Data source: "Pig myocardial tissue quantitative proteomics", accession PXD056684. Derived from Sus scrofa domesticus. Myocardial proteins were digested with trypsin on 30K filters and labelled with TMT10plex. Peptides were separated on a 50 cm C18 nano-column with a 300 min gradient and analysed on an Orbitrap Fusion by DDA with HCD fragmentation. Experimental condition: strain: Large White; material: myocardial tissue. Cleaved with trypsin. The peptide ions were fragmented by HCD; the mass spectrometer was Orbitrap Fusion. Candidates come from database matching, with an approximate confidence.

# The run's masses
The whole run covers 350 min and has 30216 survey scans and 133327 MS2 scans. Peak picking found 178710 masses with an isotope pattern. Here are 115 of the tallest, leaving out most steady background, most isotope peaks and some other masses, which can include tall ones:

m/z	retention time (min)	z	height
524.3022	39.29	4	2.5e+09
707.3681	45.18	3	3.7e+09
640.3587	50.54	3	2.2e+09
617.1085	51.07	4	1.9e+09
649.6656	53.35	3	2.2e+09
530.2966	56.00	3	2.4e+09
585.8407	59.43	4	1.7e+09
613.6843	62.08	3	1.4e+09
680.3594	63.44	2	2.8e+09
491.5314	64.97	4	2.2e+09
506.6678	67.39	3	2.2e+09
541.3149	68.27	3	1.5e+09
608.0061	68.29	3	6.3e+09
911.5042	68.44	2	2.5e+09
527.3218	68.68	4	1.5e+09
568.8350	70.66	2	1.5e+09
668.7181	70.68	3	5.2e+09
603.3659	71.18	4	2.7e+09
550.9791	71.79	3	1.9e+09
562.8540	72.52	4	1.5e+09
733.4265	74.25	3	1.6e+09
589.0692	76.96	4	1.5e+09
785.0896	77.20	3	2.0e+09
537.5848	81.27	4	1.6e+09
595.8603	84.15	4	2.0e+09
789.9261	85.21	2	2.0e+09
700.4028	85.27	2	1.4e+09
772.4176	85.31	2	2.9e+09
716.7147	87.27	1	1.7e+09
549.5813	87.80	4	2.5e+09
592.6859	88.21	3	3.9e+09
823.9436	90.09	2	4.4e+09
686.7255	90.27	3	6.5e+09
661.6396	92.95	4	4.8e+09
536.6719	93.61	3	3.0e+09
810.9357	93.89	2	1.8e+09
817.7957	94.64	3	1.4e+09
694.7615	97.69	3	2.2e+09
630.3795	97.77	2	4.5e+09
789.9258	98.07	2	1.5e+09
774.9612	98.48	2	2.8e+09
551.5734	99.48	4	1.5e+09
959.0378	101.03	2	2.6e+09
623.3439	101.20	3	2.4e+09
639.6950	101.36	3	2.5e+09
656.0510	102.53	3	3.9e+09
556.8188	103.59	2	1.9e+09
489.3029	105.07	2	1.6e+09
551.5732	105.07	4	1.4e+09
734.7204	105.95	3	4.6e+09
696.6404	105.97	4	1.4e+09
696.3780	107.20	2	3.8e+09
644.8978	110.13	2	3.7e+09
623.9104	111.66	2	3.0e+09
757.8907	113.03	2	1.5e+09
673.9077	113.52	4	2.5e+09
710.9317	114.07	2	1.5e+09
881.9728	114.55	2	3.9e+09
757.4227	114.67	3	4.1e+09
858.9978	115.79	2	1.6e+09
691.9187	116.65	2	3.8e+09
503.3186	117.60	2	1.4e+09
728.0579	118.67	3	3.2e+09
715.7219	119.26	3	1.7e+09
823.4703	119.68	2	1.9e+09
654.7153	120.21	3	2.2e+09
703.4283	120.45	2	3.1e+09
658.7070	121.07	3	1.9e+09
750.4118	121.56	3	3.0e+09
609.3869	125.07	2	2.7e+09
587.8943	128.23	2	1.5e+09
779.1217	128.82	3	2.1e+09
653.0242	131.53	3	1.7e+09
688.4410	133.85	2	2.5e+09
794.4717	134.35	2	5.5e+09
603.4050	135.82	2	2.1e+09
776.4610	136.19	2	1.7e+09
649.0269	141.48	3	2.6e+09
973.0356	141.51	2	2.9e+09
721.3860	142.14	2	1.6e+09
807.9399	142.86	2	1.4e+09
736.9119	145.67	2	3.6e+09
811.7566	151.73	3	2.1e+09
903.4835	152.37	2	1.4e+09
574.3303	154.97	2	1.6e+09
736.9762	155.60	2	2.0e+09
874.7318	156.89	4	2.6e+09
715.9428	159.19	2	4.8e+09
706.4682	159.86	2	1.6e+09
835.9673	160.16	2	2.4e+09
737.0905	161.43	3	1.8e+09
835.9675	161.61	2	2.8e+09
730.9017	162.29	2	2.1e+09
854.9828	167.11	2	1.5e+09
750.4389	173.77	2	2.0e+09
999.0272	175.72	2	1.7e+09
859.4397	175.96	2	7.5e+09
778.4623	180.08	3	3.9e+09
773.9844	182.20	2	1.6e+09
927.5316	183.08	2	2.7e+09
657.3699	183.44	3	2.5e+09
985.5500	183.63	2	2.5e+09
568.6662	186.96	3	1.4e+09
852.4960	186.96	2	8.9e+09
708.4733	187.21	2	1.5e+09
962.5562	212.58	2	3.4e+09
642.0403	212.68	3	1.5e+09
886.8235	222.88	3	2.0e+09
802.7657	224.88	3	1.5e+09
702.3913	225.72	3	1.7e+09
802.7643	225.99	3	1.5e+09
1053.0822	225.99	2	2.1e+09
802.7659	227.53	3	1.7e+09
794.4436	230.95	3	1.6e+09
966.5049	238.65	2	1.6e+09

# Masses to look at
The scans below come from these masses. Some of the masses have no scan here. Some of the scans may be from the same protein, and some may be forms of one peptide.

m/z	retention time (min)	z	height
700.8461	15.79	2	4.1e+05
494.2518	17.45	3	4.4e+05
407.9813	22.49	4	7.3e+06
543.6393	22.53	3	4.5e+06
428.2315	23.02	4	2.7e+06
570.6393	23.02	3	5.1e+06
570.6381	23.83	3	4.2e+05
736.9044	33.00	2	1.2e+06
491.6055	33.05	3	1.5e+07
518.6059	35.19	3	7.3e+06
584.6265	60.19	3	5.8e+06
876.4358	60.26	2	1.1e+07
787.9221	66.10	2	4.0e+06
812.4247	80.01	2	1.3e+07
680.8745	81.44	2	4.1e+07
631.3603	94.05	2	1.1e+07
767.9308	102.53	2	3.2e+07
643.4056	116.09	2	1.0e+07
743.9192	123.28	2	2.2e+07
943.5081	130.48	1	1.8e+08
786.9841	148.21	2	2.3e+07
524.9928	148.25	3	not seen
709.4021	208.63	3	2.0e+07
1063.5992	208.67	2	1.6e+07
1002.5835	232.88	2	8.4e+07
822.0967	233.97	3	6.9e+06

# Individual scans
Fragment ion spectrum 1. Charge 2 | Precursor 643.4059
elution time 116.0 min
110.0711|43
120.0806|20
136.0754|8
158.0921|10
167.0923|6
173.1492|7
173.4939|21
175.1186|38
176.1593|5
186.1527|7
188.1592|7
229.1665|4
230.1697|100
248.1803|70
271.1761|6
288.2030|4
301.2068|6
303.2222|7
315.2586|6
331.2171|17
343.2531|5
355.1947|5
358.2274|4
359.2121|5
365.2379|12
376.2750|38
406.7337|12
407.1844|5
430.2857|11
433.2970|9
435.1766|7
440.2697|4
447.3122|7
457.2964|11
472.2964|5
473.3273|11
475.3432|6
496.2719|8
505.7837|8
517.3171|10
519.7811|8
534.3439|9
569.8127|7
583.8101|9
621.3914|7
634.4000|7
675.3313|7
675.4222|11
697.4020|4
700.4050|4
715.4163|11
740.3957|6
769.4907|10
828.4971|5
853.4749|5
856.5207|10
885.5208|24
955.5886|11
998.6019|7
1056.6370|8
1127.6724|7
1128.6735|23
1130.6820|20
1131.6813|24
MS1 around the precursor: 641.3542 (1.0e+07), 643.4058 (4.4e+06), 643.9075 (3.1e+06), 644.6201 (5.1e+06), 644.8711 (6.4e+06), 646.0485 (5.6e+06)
First choice: [+229.1629]-TVSPTLGLLR (high, 99%)
Protein: IF rod domain-containing protein (A0A8D1IC22)
Fragment ions: 158.0921 -> y(1)-NH3, 175.1186 -> y(1), 230.1697 -> tag ion, 271.1761 -> y(2)-NH3, 288.2030 -> y(2), 303.2222 -> a(1), 331.2171 -> b(1), 430.2857 -> b(2), 517.3171 -> b(3), 634.4000 -> parent-H2O++, 697.4020 -> b(5)-H2O, 715.4163 -> b(5), 769.4907 -> y(7), 828.4971 -> b(6), 856.5207 -> y(8), 885.5208 -> b(7), 955.5886 -> y(9), 998.6019 -> b(8)

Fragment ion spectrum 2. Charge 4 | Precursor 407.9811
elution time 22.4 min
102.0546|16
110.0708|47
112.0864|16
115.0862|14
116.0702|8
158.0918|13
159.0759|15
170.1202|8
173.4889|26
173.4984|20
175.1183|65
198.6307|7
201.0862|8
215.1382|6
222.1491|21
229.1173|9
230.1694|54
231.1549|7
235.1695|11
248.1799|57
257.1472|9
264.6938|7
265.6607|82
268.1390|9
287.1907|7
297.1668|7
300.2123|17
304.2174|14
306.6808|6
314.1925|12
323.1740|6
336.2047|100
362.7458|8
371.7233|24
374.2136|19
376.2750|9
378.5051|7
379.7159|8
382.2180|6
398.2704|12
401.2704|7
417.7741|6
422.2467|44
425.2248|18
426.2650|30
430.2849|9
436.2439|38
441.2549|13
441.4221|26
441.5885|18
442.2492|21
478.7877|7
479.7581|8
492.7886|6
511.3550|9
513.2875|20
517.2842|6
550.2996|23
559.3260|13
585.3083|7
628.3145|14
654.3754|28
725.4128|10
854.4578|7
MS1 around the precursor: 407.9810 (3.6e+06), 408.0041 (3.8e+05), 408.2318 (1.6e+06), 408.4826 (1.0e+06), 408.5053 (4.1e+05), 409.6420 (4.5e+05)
First choice: [+229.1629]-GRLDAELDAQRR (high, 99%)
Protein: IF rod domain-containing protein (A0A8D1IC22)
Fragment ions: 102.0546 -> imm(E), 112.0864 -> imm(R-NH3), 158.0918 -> y(1)-NH3, 175.1183 -> y(1), 201.0862 -> int(AE), 222.1491 -> b(2)++, 229.1173 -> int(LD), 230.1694 -> tag ion, 257.1472 -> y(4)-NH3++, 265.6607 -> y(4)++, 287.1907 -> b(1), 314.1925 -> y(2)-NH3, 323.1740 -> y(5)++, 336.2047 -> b(4)++, 371.7233 -> b(5)++, 379.7159 -> y(6)++, 426.2650 -> b(2)-NH3, 436.2439 -> b(6)++, 442.2492 -> y(3)-NH3, 479.7581 -> y(8)++, 492.7886 -> b(7)++, 513.2875 -> y(4)-NH3, 550.2996 -> b(8)++, 628.3145 -> y(5)-NH3, 654.3754 -> b(4)-NH3, 725.4128 -> b(5)-NH3, 854.4578 -> b(6)-NH3

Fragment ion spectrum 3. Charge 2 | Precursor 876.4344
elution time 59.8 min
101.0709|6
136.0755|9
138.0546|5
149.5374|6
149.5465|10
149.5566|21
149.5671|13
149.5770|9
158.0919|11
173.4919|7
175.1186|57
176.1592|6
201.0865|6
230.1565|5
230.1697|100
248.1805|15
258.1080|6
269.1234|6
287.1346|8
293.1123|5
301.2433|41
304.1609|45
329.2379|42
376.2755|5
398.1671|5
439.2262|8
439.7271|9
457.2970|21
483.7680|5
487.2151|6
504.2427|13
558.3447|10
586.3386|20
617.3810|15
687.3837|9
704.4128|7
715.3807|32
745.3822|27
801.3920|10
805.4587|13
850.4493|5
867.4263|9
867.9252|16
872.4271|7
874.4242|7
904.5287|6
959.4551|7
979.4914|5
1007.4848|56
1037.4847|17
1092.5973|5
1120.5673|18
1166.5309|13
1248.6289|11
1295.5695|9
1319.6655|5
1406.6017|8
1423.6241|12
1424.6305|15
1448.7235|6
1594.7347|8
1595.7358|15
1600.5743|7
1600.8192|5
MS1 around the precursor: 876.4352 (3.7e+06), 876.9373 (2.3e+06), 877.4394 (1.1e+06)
First choice: [+229.1629]-VQEEYELQAEER (high, 99%)
Protein: IF rod domain-containing protein (A0A8D1IC22)
Fragment ions: 101.0709 -> imm(Q), 136.0755 -> imm(Y), 158.0919 -> y(1)-NH3, 175.1186 -> y(1), 201.0865 -> int(AE), 230.1697 -> tag ion, 258.1080 -> int(QE), 287.1346 -> y(2)-NH3, 293.1123 -> int(EY), 301.2433 -> a(1), 304.1609 -> y(2), 329.2379 -> b(1), 457.2970 -> b(2), 487.2151 -> y(4)-NH3, 504.2427 -> y(4), 558.3447 -> a(3), 586.3386 -> b(3), 687.3837 -> a(4), 715.3807 -> b(4), 745.3822 -> y(6), 867.4263 -> parent-H2O++, 867.9252 -> parent-NH3++, 874.4242 -> y(7), 979.4914 -> a(6), 1007.4848 -> b(6), 1037.4847 -> y(8), 1120.5673 -> b(7), 1166.5309 -> y(9), 1248.6289 -> b(8), 1295.5695 -> y(10), 1319.6655 -> b(9), 1406.6017 -> y(11)-NH3, 1423.6241 -> y(11), 1424.6305 -> y(11) isotope
Probably mixed in: [+229.1629]-QQEGEASSQDMTAQVTSPSGK[+229.1629] (3+), giving 376.2755 -> y(1), 617.3810 -> y(4), 704.4128 -> y(5), 801.3920 -> b(5), 805.4587 -> y(6), 872.4271 -> b(6), 904.5287 -> y(7), 959.4551 -> b(7)

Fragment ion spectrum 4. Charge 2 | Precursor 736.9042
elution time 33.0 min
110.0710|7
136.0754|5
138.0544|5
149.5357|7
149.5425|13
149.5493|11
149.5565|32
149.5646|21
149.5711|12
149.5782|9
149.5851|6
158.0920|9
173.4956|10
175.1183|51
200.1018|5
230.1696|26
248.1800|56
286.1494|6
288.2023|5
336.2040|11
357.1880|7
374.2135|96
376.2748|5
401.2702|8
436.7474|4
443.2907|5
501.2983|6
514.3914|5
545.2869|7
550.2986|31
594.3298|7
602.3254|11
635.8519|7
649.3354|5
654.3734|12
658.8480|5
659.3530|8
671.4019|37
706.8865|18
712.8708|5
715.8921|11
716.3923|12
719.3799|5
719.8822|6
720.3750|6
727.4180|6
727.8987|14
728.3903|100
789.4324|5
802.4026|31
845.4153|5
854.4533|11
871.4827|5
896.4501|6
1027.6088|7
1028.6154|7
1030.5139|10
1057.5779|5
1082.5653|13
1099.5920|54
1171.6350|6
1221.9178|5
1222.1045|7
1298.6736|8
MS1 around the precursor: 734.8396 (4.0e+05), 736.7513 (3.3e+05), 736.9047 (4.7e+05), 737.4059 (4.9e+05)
First choice: [+229.1629]-GRLDAELDAQR (high, 99%)
Protein: IF rod domain-containing protein (A0A8D1IC22)
Fragment ions: 158.0920 -> y(1)-NH3, 175.1183 -> y(1), 200.1018 -> int(AQ), 230.1696 -> tag ion, 286.1494 -> y(2)-NH3, 357.1880 -> y(3)-NH3, 374.2135 -> y(3), 443.2907 -> b(2), 550.2986 -> b(8)++, 602.3254 -> y(5), 654.3734 -> b(4)-NH3, 671.4019 -> b(4), 727.8987 -> parent-H2O++, 728.3903 -> parent-NH3++, 802.4026 -> y(7), 854.4533 -> b(6)-NH3, 871.4827 -> b(6), 1030.5139 -> y(9), 1082.5653 -> b(8)-NH3, 1099.5920 -> b(8)

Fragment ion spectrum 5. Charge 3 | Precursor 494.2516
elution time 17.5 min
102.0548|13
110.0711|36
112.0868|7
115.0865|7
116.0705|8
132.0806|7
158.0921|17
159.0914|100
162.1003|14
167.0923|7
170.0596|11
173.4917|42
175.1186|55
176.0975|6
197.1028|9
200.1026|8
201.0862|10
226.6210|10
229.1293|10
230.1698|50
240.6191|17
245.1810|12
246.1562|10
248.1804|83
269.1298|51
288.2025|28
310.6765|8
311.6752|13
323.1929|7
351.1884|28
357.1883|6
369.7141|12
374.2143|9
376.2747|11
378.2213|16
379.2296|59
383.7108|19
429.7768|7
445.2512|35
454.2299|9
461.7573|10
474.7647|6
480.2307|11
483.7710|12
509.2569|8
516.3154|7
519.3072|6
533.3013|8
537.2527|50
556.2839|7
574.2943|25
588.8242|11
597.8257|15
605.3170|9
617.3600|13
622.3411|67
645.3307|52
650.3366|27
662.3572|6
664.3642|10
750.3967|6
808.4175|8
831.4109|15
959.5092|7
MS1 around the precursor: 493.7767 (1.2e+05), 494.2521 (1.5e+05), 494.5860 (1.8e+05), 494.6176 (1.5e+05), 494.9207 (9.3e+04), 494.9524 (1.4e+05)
First choice: RGHEGLWAEAQAR (high, 99%)
Protein: IF rod domain-containing protein (A0A8D1IC22)
Fragment ions: 102.0548 -> imm(E), 110.0711 -> imm(H), 112.0868 -> imm(R-NH3), 158.0921 -> y(1)-NH3, 159.0914 -> imm(W), 167.0923 -> b(3)-H2O++, 175.1186 -> y(1), 176.0975 -> b(3)++, 197.1028 -> b(2)-NH3, 200.1026 -> int(AQ), 201.0862 -> int(AE), 229.1293 -> y(2)-NH3, 240.6191 -> b(4)++, 246.1562 -> y(2), 269.1298 -> b(5)++, 323.1929 -> a(3), 351.1884 -> b(3), 357.1883 -> y(3)-NH3, 374.2143 -> y(3), 445.2512 -> y(4), 454.2299 -> b(8)++, 480.2307 -> b(4), 509.2569 -> a(5), 537.2527 -> b(5), 556.2839 -> y(5)-H2O, 574.2943 -> y(5), 622.3411 -> a(6), 645.3307 -> y(6), 650.3366 -> b(6), 831.4109 -> y(7)

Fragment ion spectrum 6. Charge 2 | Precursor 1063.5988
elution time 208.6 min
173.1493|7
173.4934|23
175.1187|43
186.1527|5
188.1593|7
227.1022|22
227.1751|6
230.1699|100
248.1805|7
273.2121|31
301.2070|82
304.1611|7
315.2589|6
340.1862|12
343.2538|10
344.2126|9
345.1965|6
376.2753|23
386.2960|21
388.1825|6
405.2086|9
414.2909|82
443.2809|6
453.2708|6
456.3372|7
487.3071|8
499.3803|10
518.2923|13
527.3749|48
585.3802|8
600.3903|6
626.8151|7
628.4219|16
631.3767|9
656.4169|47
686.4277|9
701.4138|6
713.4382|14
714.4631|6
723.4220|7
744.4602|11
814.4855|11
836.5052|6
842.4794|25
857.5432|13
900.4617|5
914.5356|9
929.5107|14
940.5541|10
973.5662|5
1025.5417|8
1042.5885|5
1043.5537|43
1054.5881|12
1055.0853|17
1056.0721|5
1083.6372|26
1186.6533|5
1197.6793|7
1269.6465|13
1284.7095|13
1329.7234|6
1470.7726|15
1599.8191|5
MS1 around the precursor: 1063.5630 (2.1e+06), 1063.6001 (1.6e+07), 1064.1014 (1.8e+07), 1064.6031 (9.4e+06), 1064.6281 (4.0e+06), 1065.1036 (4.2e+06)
First choice: [+229.1629]-ALLEGESNPEILILTER (high, 99%)
Protein: IF rod domain-containing protein (A0A8D1IC22)
Fragment ions: 175.1187 -> y(1), 227.1022 -> int(PE), 227.1751 -> int(LL), 230.1699 -> tag ion, 273.2121 -> a(1), 301.2070 -> b(1), 304.1611 -> y(2), 340.1862 -> int(PEI), 386.2960 -> a(2), 388.1825 -> y(3)-NH3, 405.2086 -> y(3), 414.2909 -> b(2), 453.2708 -> int(PEIL), 499.3803 -> a(3), 518.2923 -> y(4), 527.3749 -> b(3), 628.4219 -> a(4), 631.3767 -> y(5), 656.4169 -> b(4), 713.4382 -> b(5), 744.4602 -> y(6), 814.4855 -> a(6), 842.4794 -> b(6), 857.5432 -> y(7), 929.5107 -> b(7), 1025.5417 -> b(8)-H2O, 1043.5537 -> b(8), 1054.5881 -> parent-H2O++, 1055.0853 -> parent-NH3++, 1083.6372 -> y(9), 1197.6793 -> y(10), 1269.6465 -> b(10), 1284.7095 -> y(11), 1470.7726 -> y(13), 1599.8191 -> y(14)

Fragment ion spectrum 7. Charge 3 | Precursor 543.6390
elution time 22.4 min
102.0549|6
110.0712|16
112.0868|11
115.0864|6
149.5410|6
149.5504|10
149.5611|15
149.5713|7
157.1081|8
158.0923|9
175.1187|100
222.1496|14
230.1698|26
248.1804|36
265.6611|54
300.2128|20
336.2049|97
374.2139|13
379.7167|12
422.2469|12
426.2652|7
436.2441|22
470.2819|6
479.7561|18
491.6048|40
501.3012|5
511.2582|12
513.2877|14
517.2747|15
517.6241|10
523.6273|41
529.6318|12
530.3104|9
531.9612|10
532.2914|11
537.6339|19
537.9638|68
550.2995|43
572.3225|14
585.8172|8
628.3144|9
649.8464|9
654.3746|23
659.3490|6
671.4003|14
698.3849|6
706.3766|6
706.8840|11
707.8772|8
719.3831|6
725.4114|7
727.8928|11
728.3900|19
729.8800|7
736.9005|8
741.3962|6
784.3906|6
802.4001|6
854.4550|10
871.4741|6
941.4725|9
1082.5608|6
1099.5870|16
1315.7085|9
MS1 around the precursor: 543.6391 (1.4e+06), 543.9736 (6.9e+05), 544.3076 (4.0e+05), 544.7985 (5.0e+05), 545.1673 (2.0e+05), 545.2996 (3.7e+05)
The same neutral mass as scan 2, at another charge and at about the same time. The peaks in common include that scan's b(2)++, b(4)++, b(6)++, b(8)++, y(1), y(4)++, y(6)++ and y(8)++.
First choice: [+229.1629]-GRLDAELDAQRR (high, 99%)
Protein: IF rod domain-containing protein (A0A8D1IC22)
Fragment ions: 102.0549 -> imm(E), 112.0868 -> imm(R-NH3), 157.1081 -> y(1)-H2O, 158.0923 -> y(1)-NH3, 175.1187 -> y(1), 222.1496 -> b(2)++, 230.1698 -> tag ion, 265.6611 -> y(4)++, 336.2049 -> b(4)++, 379.7167 -> y(6)++, 426.2652 -> b(2)-NH3, 436.2441 -> b(6)++, 479.7561 -> y(8)++, 513.2877 -> y(4)-NH3, 530.3104 -> y(4), 537.6339 -> parent-H2O+++, 537.9638 -> parent-NH3+++, 550.2995 -> b(8)++, 585.8172 -> b(9)++, 628.3144 -> y(5)-NH3, 649.8464 -> b(10)++, 654.3746 -> b(4)-NH3, 671.4003 -> b(4), 719.3831 -> b(11)-NH3++, 725.4114 -> b(5)-NH3, 727.8928 -> b(11)++, 728.3900 -> b(11)++ isotope, 741.3962 -> y(6)-NH3, 854.4550 -> b(6)-NH3, 871.4741 -> b(6), 941.4725 -> y(8)-NH3, 1082.5608 -> b(8)-NH3, 1099.5870 -> b(8)

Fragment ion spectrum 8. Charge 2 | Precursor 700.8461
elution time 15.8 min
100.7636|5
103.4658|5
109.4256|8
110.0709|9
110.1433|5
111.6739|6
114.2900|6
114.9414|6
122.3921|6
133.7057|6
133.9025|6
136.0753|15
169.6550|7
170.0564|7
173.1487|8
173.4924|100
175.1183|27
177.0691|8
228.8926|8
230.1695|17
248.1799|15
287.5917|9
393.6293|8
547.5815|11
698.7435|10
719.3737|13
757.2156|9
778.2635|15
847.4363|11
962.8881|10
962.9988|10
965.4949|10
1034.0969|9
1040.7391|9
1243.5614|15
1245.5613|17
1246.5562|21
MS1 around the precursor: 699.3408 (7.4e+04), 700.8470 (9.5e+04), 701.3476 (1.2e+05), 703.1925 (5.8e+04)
First choice: [+229.1629]-ESTATQESYR (medium, 65%)
Protein: IF rod domain-containing protein (A0A8D1IC22), if the peptide is right
Fragment ions: 136.0753 -> imm(Y), 175.1183 -> y(1), 230.1695 -> tag ion, 719.3737 -> b(5), 847.4363 -> b(6)

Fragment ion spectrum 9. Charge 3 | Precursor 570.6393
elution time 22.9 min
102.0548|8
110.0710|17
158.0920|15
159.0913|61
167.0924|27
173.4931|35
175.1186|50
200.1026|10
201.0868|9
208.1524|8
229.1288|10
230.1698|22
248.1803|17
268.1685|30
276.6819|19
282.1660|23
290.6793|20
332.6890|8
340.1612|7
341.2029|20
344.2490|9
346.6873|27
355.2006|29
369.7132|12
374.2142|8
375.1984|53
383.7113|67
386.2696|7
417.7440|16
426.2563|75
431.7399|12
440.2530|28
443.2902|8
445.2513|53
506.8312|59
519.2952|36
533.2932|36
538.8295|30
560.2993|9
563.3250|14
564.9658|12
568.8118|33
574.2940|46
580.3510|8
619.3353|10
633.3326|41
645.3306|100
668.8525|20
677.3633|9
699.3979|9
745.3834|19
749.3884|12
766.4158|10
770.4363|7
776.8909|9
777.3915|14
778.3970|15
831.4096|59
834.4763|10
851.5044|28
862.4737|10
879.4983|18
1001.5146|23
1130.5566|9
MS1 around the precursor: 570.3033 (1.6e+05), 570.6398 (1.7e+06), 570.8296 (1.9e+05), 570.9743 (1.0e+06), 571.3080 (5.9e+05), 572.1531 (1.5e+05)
Compared with scan 5, this peptide measures about 229.16 Da heavier. Recurring here: that scan's y(1), y(3), y(4), y(5), y(6) and y(7). Moved by the same mass, divided by the ion's charge: scan 5's b(3) to 580.3510, b(3)++ to 290.6793, b(4)++ to 355.2006, b(5) to 766.4158, b(5)++ to 383.7113.
First choice: [+229.1629]-RGHEGLWAEAQAR (high, 99%)
Protein: IF rod domain-containing protein (A0A8D1IC22)
Fragment ions: 102.0548 -> imm(E), 110.0710 -> imm(H), 158.0920 -> y(1)-NH3, 159.0913 -> imm(W), 175.1186 -> y(1), 200.1026 -> int(AQ), 201.0868 -> int(AE), 229.1288 -> y(2)-NH3, 230.1698 -> tag ion, 282.1660 -> b(3)-NH3++, 290.6793 -> b(3)++, 346.6873 -> b(4)-NH3++, 355.2006 -> b(4)++, 374.2142 -> y(3), 375.1984 -> b(5)-NH3++, 383.7113 -> b(5)++, 386.2696 -> b(1), 431.7399 -> b(6)-NH3++, 440.2530 -> b(6)++, 443.2902 -> b(2), 445.2513 -> y(4), 533.2932 -> b(7)++, 560.2993 -> b(8)-NH3++, 563.3250 -> b(3)-NH3, 564.9658 -> parent-NH3+++, 568.8118 -> b(8)++, 574.2940 -> y(5), 580.3510 -> b(3), 633.3326 -> b(9)++, 645.3306 -> y(6), 668.8525 -> b(10)++, 749.3884 -> b(5)-NH3, 766.4158 -> b(5), 831.4096 -> y(7), 851.5044 -> a(6), 862.4737 -> b(6)-NH3, 879.4983 -> b(6), 1001.5146 -> y(9), 1130.5566 -> y(10)

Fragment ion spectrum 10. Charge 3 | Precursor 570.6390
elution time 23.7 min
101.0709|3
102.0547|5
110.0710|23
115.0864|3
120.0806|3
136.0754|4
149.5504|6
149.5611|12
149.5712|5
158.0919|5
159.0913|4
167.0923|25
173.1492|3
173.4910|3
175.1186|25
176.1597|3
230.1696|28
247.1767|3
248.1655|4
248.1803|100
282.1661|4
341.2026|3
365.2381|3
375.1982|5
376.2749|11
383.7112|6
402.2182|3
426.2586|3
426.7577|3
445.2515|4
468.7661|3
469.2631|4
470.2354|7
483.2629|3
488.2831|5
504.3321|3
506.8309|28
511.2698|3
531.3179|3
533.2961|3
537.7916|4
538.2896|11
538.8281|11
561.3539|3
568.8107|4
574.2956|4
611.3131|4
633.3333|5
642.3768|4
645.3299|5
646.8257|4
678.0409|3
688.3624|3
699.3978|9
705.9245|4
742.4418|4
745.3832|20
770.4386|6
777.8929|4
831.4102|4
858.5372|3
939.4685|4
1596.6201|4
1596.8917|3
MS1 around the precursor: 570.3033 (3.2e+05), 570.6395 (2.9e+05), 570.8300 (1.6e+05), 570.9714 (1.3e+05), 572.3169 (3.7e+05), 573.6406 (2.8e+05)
Same precursor as scan 9. Recurring here: scan 9's b(7)++, b(8)++, b(9)++, y(1), y(4), y(5), y(6) and y(7).
First choice: [+229.1629]-RGHEGLWAEAQAR (high, 99%)
Protein: IF rod domain-containing protein (A0A8D1IC22)
Fragment ions: 101.0709 -> imm(Q), 102.0547 -> imm(E), 110.0710 -> imm(H), 158.0919 -> y(1)-NH3, 159.0913 -> imm(W), 175.1186 -> y(1), 230.1696 -> tag ion, 282.1661 -> b(3)-NH3++, 375.1982 -> b(5)-NH3++, 383.7112 -> b(5)++, 445.2515 -> y(4), 533.2961 -> b(7)++, 568.8107 -> b(8)++, 574.2956 -> y(5), 633.3333 -> b(9)++, 645.3299 -> y(6), 831.4102 -> y(7)

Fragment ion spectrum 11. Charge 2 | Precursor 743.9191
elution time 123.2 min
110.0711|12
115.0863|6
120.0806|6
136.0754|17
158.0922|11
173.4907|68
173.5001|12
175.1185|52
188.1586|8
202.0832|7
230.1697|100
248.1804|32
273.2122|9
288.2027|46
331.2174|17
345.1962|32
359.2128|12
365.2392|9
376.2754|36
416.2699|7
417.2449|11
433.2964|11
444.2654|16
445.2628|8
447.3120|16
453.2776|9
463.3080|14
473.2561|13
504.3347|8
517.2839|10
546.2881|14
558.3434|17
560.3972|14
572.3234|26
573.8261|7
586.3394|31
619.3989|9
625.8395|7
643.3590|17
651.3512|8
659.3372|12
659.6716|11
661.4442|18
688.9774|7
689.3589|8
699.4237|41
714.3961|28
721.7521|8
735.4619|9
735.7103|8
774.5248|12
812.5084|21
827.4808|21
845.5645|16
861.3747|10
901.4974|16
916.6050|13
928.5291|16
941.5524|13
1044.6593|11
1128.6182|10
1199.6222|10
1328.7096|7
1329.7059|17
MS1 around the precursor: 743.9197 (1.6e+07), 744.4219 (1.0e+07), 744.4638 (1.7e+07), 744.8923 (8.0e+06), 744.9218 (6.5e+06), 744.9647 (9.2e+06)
First choice: [+229.1629]-ENLLLEEELR (high, 99%)
Protein: IF rod domain-containing protein (A0A8D1IC22)
Fragment ions: 158.0922 -> y(1)-NH3, 175.1185 -> y(1), 230.1697 -> tag ion, 288.2027 -> y(2), 331.2174 -> a(1), 359.2128 -> b(1), 417.2449 -> y(3), 445.2628 -> a(2), 473.2561 -> b(2), 546.2881 -> y(4), 558.3434 -> a(3), 586.3394 -> b(3), 699.4237 -> b(4), 812.5084 -> b(5), 901.4974 -> y(7), 941.5524 -> b(6), 1128.6182 -> y(9)
Probably mixed in: [+229.1629]-DVQAALTLAK[+229.1629] (2+), giving 376.2754 -> y(1), 444.2654 -> b(2), 447.3120 -> y(2), 560.3972 -> y(3), 572.3234 -> b(3), 643.3590 -> b(4), 661.4442 -> y(4), 714.3961 -> b(5), 774.5248 -> y(5), 827.4808 -> b(6), 845.5645 -> y(6), 916.6050 -> y(7), 928.5291 -> b(7), 1044.6593 -> y(8)

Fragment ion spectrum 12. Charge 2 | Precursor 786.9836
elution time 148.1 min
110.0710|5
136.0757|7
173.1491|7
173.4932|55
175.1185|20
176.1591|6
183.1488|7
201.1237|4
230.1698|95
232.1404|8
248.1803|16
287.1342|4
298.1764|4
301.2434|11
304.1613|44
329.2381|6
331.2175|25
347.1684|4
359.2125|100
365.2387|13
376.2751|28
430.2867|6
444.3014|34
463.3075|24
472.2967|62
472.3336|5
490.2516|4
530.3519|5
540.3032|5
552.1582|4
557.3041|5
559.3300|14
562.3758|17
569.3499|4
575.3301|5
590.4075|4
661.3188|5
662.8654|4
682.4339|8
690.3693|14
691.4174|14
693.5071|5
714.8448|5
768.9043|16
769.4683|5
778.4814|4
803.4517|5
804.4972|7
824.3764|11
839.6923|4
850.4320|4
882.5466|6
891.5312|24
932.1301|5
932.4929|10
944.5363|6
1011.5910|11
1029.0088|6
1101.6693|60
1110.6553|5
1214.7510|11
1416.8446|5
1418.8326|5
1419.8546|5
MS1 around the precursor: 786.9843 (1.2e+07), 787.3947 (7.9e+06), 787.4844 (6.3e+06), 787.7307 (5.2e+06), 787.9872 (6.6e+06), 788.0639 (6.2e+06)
First choice: [+229.1629]-EIPISLEVSK[+229.1629] (high, 99%)
Protein: IF rod domain-containing protein (A0A8D1IC22)
Fragment ions: 201.1237 -> int(IS), 230.1698 -> tag ion, 298.1764 -> int(PIS), 331.2175 -> a(1), 359.2125 -> b(1), 376.2751 -> y(1), 444.3014 -> a(2), 463.3075 -> y(2), 472.2967 -> b(2), 540.3032 -> int(PISLE), 562.3758 -> y(3), 569.3499 -> b(3), 682.4339 -> b(4), 691.4174 -> y(4), 769.4683 -> b(5), 804.4972 -> y(5), 882.5466 -> b(6), 891.5312 -> y(6), 1011.5910 -> b(7), 1101.6693 -> y(8), 1110.6553 -> b(8), 1214.7510 -> y(9)

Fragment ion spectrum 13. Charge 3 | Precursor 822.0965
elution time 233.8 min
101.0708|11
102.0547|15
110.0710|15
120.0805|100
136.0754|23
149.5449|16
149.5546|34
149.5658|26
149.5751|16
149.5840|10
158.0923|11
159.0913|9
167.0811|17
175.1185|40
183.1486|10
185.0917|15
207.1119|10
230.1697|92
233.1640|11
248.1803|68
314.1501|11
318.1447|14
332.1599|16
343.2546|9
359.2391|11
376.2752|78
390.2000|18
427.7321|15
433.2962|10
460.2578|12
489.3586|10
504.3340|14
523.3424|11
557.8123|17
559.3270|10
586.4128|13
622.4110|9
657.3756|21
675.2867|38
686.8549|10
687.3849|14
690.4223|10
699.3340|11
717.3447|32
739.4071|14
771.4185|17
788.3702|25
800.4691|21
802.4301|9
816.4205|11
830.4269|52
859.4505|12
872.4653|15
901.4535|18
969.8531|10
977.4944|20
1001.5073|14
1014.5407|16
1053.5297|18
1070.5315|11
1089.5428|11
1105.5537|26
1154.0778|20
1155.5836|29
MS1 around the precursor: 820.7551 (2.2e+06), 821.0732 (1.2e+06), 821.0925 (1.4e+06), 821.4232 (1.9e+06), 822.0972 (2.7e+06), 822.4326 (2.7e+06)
First choice: [+229.1629]-ETVQLYEEEVRELEEALR (high, 99%)
Protein: IF rod domain-containing protein (A0A8D1IC22)
Fragment ions: 101.0708 -> imm(Q), 102.0547 -> imm(E), 136.0754 -> imm(Y), 158.0923 -> y(1)-NH3, 175.1185 -> y(1), 230.1697 -> tag ion, 359.2391 -> y(3), 460.2578 -> b(2), 557.8123 -> y(9)++, 559.3270 -> b(3), 686.8549 -> y(11)++, 687.3849 -> b(4), 800.4691 -> b(5), 816.4205 -> parent-NH3+++, 859.4505 -> y(7), 1053.5297 -> b(15)++

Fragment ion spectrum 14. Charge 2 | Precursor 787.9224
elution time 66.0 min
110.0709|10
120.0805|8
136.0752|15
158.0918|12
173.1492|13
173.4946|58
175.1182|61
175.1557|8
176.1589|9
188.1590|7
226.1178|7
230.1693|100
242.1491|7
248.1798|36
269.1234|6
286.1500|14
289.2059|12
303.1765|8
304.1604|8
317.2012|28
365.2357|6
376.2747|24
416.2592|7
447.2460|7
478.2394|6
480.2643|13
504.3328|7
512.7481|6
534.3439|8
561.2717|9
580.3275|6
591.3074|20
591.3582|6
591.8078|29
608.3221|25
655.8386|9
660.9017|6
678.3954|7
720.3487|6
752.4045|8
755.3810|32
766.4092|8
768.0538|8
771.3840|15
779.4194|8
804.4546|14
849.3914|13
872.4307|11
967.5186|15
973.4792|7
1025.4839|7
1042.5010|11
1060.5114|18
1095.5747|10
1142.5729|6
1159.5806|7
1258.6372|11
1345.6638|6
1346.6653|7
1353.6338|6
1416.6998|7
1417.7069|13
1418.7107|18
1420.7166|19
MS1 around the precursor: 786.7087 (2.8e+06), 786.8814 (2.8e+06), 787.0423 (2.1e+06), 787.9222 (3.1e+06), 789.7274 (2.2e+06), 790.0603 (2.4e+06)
First choice: [+229.1629]-SYQYTTSVLQR (high, 99%)
Protein: IF rod domain-containing protein (A0A8D1IC22)
Fragment ions: 136.0752 -> imm(Y), 158.0918 -> y(1)-NH3, 175.1182 -> y(1), 230.1693 -> tag ion, 286.1500 -> y(2)-NH3, 289.2059 -> a(1), 303.1765 -> y(2), 317.2012 -> b(1), 416.2592 -> y(3), 480.2643 -> b(2), 580.3275 -> a(3), 608.3221 -> b(3), 771.3840 -> b(4), 804.4546 -> y(7), 872.4307 -> b(5), 967.5186 -> y(8), 973.4792 -> b(6), 1042.5010 -> b(7)-H2O, 1060.5114 -> b(7), 1095.5747 -> y(9), 1159.5806 -> b(8), 1258.6372 -> y(10)

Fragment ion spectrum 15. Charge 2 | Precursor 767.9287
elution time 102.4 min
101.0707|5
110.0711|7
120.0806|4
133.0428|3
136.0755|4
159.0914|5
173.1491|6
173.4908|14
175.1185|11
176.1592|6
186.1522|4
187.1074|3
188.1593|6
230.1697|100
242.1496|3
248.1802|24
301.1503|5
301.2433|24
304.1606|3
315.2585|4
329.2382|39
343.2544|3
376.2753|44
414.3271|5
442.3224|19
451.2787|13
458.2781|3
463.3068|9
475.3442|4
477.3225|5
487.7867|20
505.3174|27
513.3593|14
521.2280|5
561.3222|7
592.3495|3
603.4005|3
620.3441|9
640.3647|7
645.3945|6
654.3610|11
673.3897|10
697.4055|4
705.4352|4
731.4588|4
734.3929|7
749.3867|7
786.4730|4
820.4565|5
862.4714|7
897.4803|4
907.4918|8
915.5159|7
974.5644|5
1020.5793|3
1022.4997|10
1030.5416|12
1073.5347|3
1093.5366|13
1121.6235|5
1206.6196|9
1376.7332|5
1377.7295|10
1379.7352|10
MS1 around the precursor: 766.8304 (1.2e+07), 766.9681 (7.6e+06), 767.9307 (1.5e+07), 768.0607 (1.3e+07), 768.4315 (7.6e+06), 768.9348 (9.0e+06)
First choice: [+229.1629]-VIAC[+57.0215]LEDEK[+229.1629] (high, 99%)
Protein: IF rod domain-containing protein (A0A8D1IC22)
Fragment ions: 133.0428 -> imm(C(cam)), 230.1697 -> tag ion, 301.2433 -> a(1), 329.2382 -> b(1), 376.2753 -> y(1), 414.3271 -> a(2), 442.3224 -> b(2), 505.3174 -> y(2), 513.3593 -> b(3), 620.3441 -> y(3), 645.3945 -> a(4), 673.3897 -> b(4), 749.3867 -> y(4), 786.4730 -> b(5), 862.4714 -> y(5), 915.5159 -> b(6), 1022.4997 -> y(6), 1030.5416 -> b(7), 1093.5366 -> y(7), 1206.6196 -> y(8)

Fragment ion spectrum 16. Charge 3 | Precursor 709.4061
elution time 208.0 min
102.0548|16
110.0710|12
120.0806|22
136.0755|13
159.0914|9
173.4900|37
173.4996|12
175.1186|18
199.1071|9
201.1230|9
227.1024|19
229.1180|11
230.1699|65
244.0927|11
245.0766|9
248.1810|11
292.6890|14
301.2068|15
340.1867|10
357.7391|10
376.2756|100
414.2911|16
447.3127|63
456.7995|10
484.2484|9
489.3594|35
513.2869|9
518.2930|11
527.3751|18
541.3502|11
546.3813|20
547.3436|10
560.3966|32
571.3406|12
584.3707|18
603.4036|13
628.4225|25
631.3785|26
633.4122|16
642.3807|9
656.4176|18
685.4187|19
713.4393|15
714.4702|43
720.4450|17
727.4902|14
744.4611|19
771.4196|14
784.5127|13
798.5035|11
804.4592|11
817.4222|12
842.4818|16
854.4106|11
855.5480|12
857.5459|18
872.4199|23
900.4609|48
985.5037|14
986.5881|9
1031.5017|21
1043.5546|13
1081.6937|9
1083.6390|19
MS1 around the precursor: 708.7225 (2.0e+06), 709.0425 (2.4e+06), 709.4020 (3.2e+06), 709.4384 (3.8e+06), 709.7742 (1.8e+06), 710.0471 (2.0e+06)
Same neutral mass as scan 6, at another charge. Recurring here: that scan's b(6), b(8), y(1), y(4), y(5), y(6), y(7) and y(9).
First choice: [+229.1629]-ALLEGESNPEILILTER (fairly high, 90%)
Protein: IF rod domain-containing protein (A0A8D1IC22)
Fragment ions: 102.0548 -> imm(E), 175.1186 -> y(1), 230.1699 -> tag ion, 301.2068 -> b(1), 414.2911 -> b(2), 518.2930 -> y(4), 527.3751 -> b(3), 628.4225 -> a(4), 631.3785 -> y(5), 656.4176 -> b(4), 713.4393 -> b(5), 744.4611 -> y(6), 842.4818 -> b(6), 857.5459 -> y(7), 986.5881 -> y(8), 1043.5546 -> b(8), 1083.6390 -> y(9)
Probably mixed in: [+229.1629]-NVQAEEMVEFSSGLK[+229.1629] (3+), giving 376.2756 -> y(1), 489.3594 -> y(2), 546.3813 -> y(3), 571.3406 -> b(3), 633.4122 -> y(4), 642.3807 -> b(4), 720.4450 -> y(5), 771.4196 -> b(5), 900.4609 -> b(6), 1031.5017 -> b(7)

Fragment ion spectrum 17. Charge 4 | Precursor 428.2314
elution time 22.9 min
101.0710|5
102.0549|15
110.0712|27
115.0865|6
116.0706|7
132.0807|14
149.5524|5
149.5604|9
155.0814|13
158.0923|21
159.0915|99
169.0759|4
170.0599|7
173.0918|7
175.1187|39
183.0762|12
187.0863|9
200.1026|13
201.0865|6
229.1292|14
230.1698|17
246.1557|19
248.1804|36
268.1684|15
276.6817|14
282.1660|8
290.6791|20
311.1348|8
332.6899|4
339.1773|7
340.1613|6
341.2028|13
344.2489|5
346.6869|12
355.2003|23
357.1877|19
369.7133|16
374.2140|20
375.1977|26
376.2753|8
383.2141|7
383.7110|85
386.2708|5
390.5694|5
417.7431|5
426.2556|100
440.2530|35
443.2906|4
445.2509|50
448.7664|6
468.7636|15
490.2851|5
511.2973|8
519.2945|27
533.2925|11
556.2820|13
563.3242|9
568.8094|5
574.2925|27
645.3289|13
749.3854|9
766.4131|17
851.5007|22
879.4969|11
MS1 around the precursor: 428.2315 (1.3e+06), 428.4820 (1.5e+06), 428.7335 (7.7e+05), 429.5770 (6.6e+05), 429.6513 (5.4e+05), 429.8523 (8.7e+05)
Same neutral mass as scan 9, in a different charge state and at about the same time. Recurring here: scan 9's b(6)++, b(7)++, b(8)++, y(1), y(3), y(4), y(5) and y(6).
First choice: [+229.1629]-RGHEGLWAEAQAR (high, 99%)
Protein: IF rod domain-containing protein (A0A8D1IC22)
Fragment ions: 101.0710 -> imm(Q), 102.0549 -> imm(E), 110.0712 -> imm(H), 158.0923 -> y(1)-NH3, 159.0915 -> imm(W), 173.0918 -> int(AE-CO), 175.1187 -> y(1), 183.0762 -> int(AE-H2O), 200.1026 -> int(AQ), 201.0865 -> int(AE), 229.1292 -> y(2)-NH3, 230.1698 -> tag ion, 246.1557 -> y(2), 282.1660 -> b(3)-NH3++, 290.6791 -> b(3)++, 346.6869 -> b(4)-NH3++, 355.2003 -> b(4)++, 357.1877 -> y(3)-NH3, 374.2140 -> y(3), 375.1977 -> b(5)-NH3++, 383.7110 -> b(5)++, 386.2708 -> b(1), 440.2530 -> b(6)++, 443.2906 -> b(2), 445.2509 -> y(4), 533.2925 -> b(7)++, 556.2820 -> y(5)-H2O, 563.3242 -> b(3)-NH3, 568.8094 -> b(8)++, 574.2925 -> y(5), 645.3289 -> y(6), 749.3854 -> b(5)-NH3, 766.4131 -> b(5), 851.5007 -> a(6), 879.4969 -> b(6)

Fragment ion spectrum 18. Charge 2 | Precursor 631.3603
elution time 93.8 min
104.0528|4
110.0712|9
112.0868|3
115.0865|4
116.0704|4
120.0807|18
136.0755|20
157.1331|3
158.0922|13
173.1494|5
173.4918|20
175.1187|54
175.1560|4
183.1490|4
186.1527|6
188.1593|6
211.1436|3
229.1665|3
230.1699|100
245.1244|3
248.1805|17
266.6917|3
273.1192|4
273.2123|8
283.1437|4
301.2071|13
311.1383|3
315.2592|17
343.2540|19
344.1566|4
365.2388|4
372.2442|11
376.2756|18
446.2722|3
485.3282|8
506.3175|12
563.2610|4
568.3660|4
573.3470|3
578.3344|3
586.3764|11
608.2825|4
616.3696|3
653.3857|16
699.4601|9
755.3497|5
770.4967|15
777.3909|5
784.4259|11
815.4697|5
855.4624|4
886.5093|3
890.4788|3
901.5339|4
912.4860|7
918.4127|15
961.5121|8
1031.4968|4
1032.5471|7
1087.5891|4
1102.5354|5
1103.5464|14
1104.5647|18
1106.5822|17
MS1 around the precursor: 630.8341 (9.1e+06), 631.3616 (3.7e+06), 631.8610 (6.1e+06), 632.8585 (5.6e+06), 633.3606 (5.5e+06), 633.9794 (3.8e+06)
First choice: [+229.1629]-AALTLAMADR (high, 99%)
Protein: IF rod domain-containing protein (A0A8D1IC22)
Fragment ions: 104.0528 -> imm(M), 112.0868 -> imm(R-NH3), 158.0922 -> y(1)-NH3, 175.1187 -> y(1), 230.1699 -> tag ion, 273.1192 -> y(2)-NH3, 273.2123 -> a(1), 301.2071 -> b(1), 344.1566 -> y(3)-NH3, 372.2442 -> b(2), 485.3282 -> b(3), 563.2610 -> y(5), 568.3660 -> b(4)-H2O, 586.3764 -> b(4), 699.4601 -> b(5), 770.4967 -> b(6), 777.3909 -> y(7), 890.4788 -> y(8), 901.5339 -> b(7), 961.5121 -> y(9)
Probably mixed in: [+229.1629]-IYFMAGSSR (2+), giving 506.3175 -> b(2), 608.2825 -> y(6), 653.3857 -> b(3), 755.3497 -> y(7), 784.4259 -> b(4), 855.4624 -> b(5), 912.4860 -> b(6), 918.4127 -> y(8)

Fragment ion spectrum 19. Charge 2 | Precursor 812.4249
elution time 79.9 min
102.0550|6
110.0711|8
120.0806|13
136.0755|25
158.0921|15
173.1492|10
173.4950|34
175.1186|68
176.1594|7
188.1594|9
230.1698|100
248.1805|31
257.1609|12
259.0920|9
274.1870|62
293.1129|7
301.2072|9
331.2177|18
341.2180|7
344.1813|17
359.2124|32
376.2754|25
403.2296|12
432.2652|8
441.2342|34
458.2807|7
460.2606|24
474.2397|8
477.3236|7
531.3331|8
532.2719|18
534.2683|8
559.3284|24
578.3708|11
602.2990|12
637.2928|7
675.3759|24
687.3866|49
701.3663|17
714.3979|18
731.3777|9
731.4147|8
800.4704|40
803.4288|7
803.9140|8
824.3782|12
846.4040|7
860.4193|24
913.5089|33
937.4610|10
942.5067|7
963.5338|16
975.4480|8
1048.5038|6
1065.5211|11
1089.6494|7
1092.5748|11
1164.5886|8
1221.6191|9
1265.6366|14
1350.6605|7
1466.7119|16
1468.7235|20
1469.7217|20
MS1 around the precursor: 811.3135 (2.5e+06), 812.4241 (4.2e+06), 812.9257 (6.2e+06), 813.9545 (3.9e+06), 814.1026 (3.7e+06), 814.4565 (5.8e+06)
Relative to scan 13, this peptide measures about 840.43 Da lighter. Recurring here: scan 13's b(2), b(3), b(4), b(5) and y(1).
First choice: [+229.1629]-ETVQLYEEEVR (high, 99%)
Protein: IF rod domain-containing protein (A0A8D1IC22)
Fragment ions: 102.0550 -> imm(E), 136.0755 -> imm(Y), 158.0921 -> y(1)-NH3, 175.1186 -> y(1), 230.1698 -> tag ion, 257.1609 -> y(2)-NH3, 259.0920 -> int(EE), 274.1870 -> y(2), 293.1129 -> int(YE), 331.2177 -> a(1), 341.2180 -> int(VQL), 359.2124 -> b(1), 403.2296 -> y(3), 432.2652 -> a(2), 460.2606 -> b(2), 531.3331 -> a(3), 532.2719 -> y(4), 559.3284 -> b(3), 687.3866 -> b(4), 800.4704 -> b(5), 803.9140 -> parent-NH3++, 824.3782 -> y(6), 937.4610 -> y(7), 963.5338 -> b(6), 1065.5211 -> y(8), 1092.5748 -> b(7), 1164.5886 -> y(9), 1221.6191 -> b(8), 1265.6366 -> y(10), 1350.6605 -> b(9)

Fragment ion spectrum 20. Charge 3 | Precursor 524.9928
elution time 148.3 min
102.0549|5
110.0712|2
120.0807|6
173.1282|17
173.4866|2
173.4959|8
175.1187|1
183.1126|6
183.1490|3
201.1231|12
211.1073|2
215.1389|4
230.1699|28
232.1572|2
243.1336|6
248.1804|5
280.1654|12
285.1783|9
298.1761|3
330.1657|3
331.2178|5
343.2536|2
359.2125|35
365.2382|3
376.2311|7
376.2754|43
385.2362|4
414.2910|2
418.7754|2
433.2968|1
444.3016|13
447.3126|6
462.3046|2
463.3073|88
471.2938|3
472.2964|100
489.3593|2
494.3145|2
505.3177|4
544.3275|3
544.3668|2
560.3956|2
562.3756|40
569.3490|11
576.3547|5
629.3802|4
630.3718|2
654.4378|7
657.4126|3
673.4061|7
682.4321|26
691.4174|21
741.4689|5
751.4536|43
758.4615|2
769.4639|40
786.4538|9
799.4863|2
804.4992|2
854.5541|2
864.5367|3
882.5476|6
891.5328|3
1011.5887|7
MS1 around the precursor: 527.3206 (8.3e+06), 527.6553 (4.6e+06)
The same neutral mass as scan 12, in a different charge state and at about the same time. Recurring here: that scan's b(6), b(7), y(1), y(2), y(3), y(4), y(5) and y(6).
First choice: [+229.1629]-EIPISLEVSK[+229.1629] (high, 99%)
Protein: IF rod domain-containing protein (A0A8D1IC22)
Fragment ions: 102.0549 -> imm(E), 173.1282 -> int(IS-CO), 183.1126 -> int(IS-H2O), 201.1231 -> int(IS), 215.1389 -> int(LE-CO), 230.1699 -> tag ion, 232.1572 -> y(2)++, 243.1336 -> int(LE), 280.1654 -> int(PIS-H2O), 298.1761 -> int(PIS), 330.1657 -> int(SLE), 331.2178 -> a(1), 359.2125 -> b(1), 376.2754 -> y(1), 444.3016 -> a(2), 463.3073 -> y(2), 472.2964 -> b(2), 544.3668 -> y(3)-H2O, 562.3756 -> y(3), 569.3490 -> b(3), 654.4378 -> a(4), 673.4061 -> y(4)-H2O, 682.4321 -> b(4), 691.4174 -> y(4), 741.4689 -> a(5), 751.4536 -> b(5)-H2O, 769.4639 -> b(5), 804.4992 -> y(5), 854.5541 -> a(6), 864.5367 -> b(6)-H2O, 882.5476 -> b(6), 891.5328 -> y(6), 1011.5887 -> b(7)

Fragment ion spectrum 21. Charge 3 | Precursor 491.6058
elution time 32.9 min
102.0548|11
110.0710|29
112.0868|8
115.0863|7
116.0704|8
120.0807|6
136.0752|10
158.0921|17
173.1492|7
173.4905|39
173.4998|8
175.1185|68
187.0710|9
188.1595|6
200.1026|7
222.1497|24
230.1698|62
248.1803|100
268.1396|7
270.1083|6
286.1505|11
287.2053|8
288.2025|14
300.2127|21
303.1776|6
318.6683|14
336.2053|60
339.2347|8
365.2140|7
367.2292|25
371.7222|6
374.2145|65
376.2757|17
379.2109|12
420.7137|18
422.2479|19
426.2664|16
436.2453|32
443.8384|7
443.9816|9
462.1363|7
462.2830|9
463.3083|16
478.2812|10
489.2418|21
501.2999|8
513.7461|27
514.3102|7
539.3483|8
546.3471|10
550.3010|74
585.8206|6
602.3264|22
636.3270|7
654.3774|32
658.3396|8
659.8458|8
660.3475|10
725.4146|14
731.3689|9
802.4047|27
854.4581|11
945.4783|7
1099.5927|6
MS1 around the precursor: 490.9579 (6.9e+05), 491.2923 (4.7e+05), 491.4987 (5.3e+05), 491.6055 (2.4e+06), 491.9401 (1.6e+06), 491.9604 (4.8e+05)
Same neutral mass as scan 4, in a different charge state and at about the same time. The peaks in common include that scan's b(8), b(8)++, y(1), y(3), y(5) and y(7).
First choice: [+229.1629]-GRLDAELDAQR (high, 99%)
Protein: IF rod domain-containing protein (A0A8D1IC22)
Fragment ions: 102.0548 -> imm(E), 112.0868 -> imm(R-NH3), 158.0921 -> y(1)-NH3, 175.1185 -> y(1), 187.0710 -> int(DA), 200.1026 -> int(AQ), 222.1497 -> b(2)++, 230.1698 -> tag ion, 286.1505 -> y(2)-NH3, 303.1776 -> y(2), 336.2053 -> b(4)++, 371.7222 -> b(5)++, 374.2145 -> y(3), 426.2664 -> b(2)-NH3, 436.2453 -> b(6)++, 489.2418 -> y(4), 539.3483 -> b(3)-NH3, 550.3010 -> b(8)++, 585.8206 -> b(9)++, 602.3264 -> y(5), 654.3774 -> b(4)-NH3, 725.4146 -> b(5)-NH3, 731.3689 -> y(6), 802.4047 -> y(7), 854.4581 -> b(6)-NH3, 1099.5927 -> b(8)

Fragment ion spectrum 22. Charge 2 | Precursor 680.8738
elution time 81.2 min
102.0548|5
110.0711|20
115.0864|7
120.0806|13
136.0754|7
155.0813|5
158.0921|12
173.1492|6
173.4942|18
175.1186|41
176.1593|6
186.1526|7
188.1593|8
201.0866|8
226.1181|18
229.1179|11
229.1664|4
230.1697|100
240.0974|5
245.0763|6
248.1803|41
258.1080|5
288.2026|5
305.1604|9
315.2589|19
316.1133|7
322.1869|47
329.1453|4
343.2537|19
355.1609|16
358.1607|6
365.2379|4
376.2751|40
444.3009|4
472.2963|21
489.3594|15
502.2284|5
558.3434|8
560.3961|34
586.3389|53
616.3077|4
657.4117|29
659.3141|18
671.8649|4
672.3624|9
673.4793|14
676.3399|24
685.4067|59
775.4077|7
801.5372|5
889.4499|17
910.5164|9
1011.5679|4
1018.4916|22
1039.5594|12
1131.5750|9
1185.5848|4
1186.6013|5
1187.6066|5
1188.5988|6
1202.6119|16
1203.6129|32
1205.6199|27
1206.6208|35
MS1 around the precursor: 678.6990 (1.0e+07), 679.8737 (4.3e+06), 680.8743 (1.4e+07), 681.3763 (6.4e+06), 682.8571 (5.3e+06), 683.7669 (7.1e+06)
First choice: [+229.1629]-IENVPQEFR (high, 99%)
Protein: IF rod domain-containing protein (A0A8D1IC22)
Fragment ions: 102.0548 -> imm(E), 120.0806 -> imm(F), 158.0921 -> y(1)-NH3, 175.1186 -> y(1), 226.1181 -> int(PQ), 230.1697 -> tag ion, 240.0974 -> int(QE-H2O), 258.1080 -> int(QE), 305.1604 -> y(2)-NH3, 315.2589 -> a(1), 322.1869 -> y(2), 343.2537 -> b(1), 355.1609 -> int(PQE), 444.3009 -> a(2), 472.2963 -> b(2), 502.2284 -> int(PQEF), 558.3434 -> a(3), 586.3389 -> b(3), 657.4117 -> a(4), 659.3141 -> y(5)-NH3, 671.8649 -> parent-H2O++, 672.3624 -> parent-NH3++, 676.3399 -> y(5), 685.4067 -> b(4), 775.4077 -> y(6), 889.4499 -> y(7), 910.5164 -> b(6), 1011.5679 -> a(7), 1018.4916 -> y(8), 1039.5594 -> b(7)

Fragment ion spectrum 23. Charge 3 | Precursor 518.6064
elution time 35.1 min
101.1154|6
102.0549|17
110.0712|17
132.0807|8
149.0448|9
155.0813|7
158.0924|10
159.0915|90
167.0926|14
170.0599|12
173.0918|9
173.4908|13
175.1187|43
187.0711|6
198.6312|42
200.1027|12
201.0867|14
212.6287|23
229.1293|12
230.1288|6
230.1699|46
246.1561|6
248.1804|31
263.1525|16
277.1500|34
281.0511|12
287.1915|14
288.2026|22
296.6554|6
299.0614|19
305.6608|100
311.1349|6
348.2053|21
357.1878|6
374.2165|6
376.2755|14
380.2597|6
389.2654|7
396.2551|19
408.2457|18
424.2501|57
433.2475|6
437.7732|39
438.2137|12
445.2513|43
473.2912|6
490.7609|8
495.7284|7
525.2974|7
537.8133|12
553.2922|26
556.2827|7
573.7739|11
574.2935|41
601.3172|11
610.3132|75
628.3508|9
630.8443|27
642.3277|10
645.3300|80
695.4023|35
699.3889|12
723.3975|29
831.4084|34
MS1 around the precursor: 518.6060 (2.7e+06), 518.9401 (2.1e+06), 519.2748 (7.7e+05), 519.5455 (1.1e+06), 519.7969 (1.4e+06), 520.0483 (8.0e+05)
Compared with scan 5, the neutral mass is about 73.06 Da heavier. Shared peaks include that scan's y(1), y(2), y(3), y(4), y(5), y(6) and y(7). Shifted by that mass, divided by the ion's charge: scan 5's b(3) to 424.2501 (b(2) here), b(3)++ to 212.6287 (b(2)++ here), b(4) to 553.2922 (b(3) here), b(4)++ to 277.1500 (b(3)++ here), b(5) to 610.3132 (b(4) here).
First choice: [+229.1629]-GHEGLWAEAQAR (high, 99%)
Protein: IF rod domain-containing protein (A0A8D1IC22)
Fragment ions: 102.0549 -> imm(E), 110.0712 -> imm(H), 158.0924 -> y(1)-NH3, 159.0915 -> imm(W), 173.0918 -> int(AE-CO), 175.1187 -> y(1), 187.0711 -> int(EG), 200.1027 -> int(AQ), 201.0867 -> int(AE), 212.6287 -> b(2)++, 229.1293 -> y(2)-NH3, 230.1699 -> tag ion, 246.1561 -> y(2), 277.1500 -> b(3)++, 287.1915 -> b(1), 296.6554 -> b(4)-H2O++, 305.6608 -> b(4)++, 357.1878 -> y(3)-NH3, 374.2165 -> y(3), 396.2551 -> a(2), 424.2501 -> b(2), 445.2513 -> y(4), 490.7609 -> b(7)++, 525.2974 -> a(3), 553.2922 -> b(3), 556.2827 -> y(5)-H2O, 574.2935 -> y(5), 610.3132 -> b(4), 645.3300 -> y(6), 695.4023 -> a(5), 723.3975 -> b(5), 831.4084 -> y(7)

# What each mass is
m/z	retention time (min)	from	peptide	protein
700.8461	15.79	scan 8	[+229.1629]-ESTATQESYR (uncertain)	IF rod domain-containing protein (A0A8D1IC22), if the peptide is right
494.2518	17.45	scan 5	RGHEGLWAEAQAR	IF rod domain-containing protein (A0A8D1IC22)
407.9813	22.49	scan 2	[+229.1629]-GRLDAELDAQRR	IF rod domain-containing protein (A0A8D1IC22)
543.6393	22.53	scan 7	[+229.1629]-GRLDAELDAQRR	IF rod domain-containing protein (A0A8D1IC22)
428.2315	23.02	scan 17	[+229.1629]-RGHEGLWAEAQAR	IF rod domain-containing protein (A0A8D1IC22)
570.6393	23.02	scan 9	[+229.1629]-RGHEGLWAEAQAR	IF rod domain-containing protein (A0A8D1IC22)
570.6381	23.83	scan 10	[+229.1629]-RGHEGLWAEAQAR	IF rod domain-containing protein (A0A8D1IC22)
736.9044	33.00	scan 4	[+229.1629]-GRLDAELDAQR	IF rod domain-containing protein (A0A8D1IC22)
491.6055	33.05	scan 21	[+229.1629]-GRLDAELDAQR	IF rod domain-containing protein (A0A8D1IC22)
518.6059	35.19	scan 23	[+229.1629]-GHEGLWAEAQAR	IF rod domain-containing protein (A0A8D1IC22)
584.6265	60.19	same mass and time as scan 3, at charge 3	[+229.1629]-VQEEYELQAEER	IF rod domain-containing protein (A0A8D1IC22)
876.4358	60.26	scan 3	[+229.1629]-VQEEYELQAEER	IF rod domain-containing protein (A0A8D1IC22)
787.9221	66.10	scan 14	[+229.1629]-SYQYTTSVLQR	IF rod domain-containing protein (A0A8D1IC22)
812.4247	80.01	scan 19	[+229.1629]-ETVQLYEEEVR	IF rod domain-containing protein (A0A8D1IC22)
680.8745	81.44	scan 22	[+229.1629]-IENVPQEFR	IF rod domain-containing protein (A0A8D1IC22)
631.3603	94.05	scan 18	[+229.1629]-AALTLAMADR	IF rod domain-containing protein (A0A8D1IC22)
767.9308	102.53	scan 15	[+229.1629]-VIAC[+57.0215]LEDEK[+229.1629]	IF rod domain-containing protein (A0A8D1IC22)
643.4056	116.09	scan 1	[+229.1629]-TVSPTLGLLR	IF rod domain-containing protein (A0A8D1IC22)
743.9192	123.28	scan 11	[+229.1629]-ENLLLEEELR	IF rod domain-containing protein (A0A8D1IC22)
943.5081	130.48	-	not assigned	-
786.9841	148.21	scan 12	[+229.1629]-EIPISLEVSK[+229.1629]	IF rod domain-containing protein (A0A8D1IC22)
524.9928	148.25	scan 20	[+229.1629]-EIPISLEVSK[+229.1629]	IF rod domain-containing protein (A0A8D1IC22)
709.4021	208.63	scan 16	[+229.1629]-ALLEGESNPEILILTER	IF rod domain-containing protein (A0A8D1IC22)
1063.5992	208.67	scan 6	[+229.1629]-ALLEGESNPEILILTER	IF rod domain-containing protein (A0A8D1IC22)
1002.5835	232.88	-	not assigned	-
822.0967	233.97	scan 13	[+229.1629]-ETVQLYEEEVRELEEALR	IF rod domain-containing protein (A0A8D1IC22)

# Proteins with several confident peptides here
- Scans 1, 2, 3, 4, 5, 6, 7, 9, 10, 11, 12, 13, 14, 15, 16, 17, 18, 19, 20, 21, 22 and 23: 15 peptides of IF rod domain-containing protein (A0A8D1IC22). These scans cover residues 35-44, 47-59, 107-118, 197-214, 258-269, 272-290, 313-338, 341-351, 416-425 and 565-574 of its 1561 residues. Scan 8 may belong here too.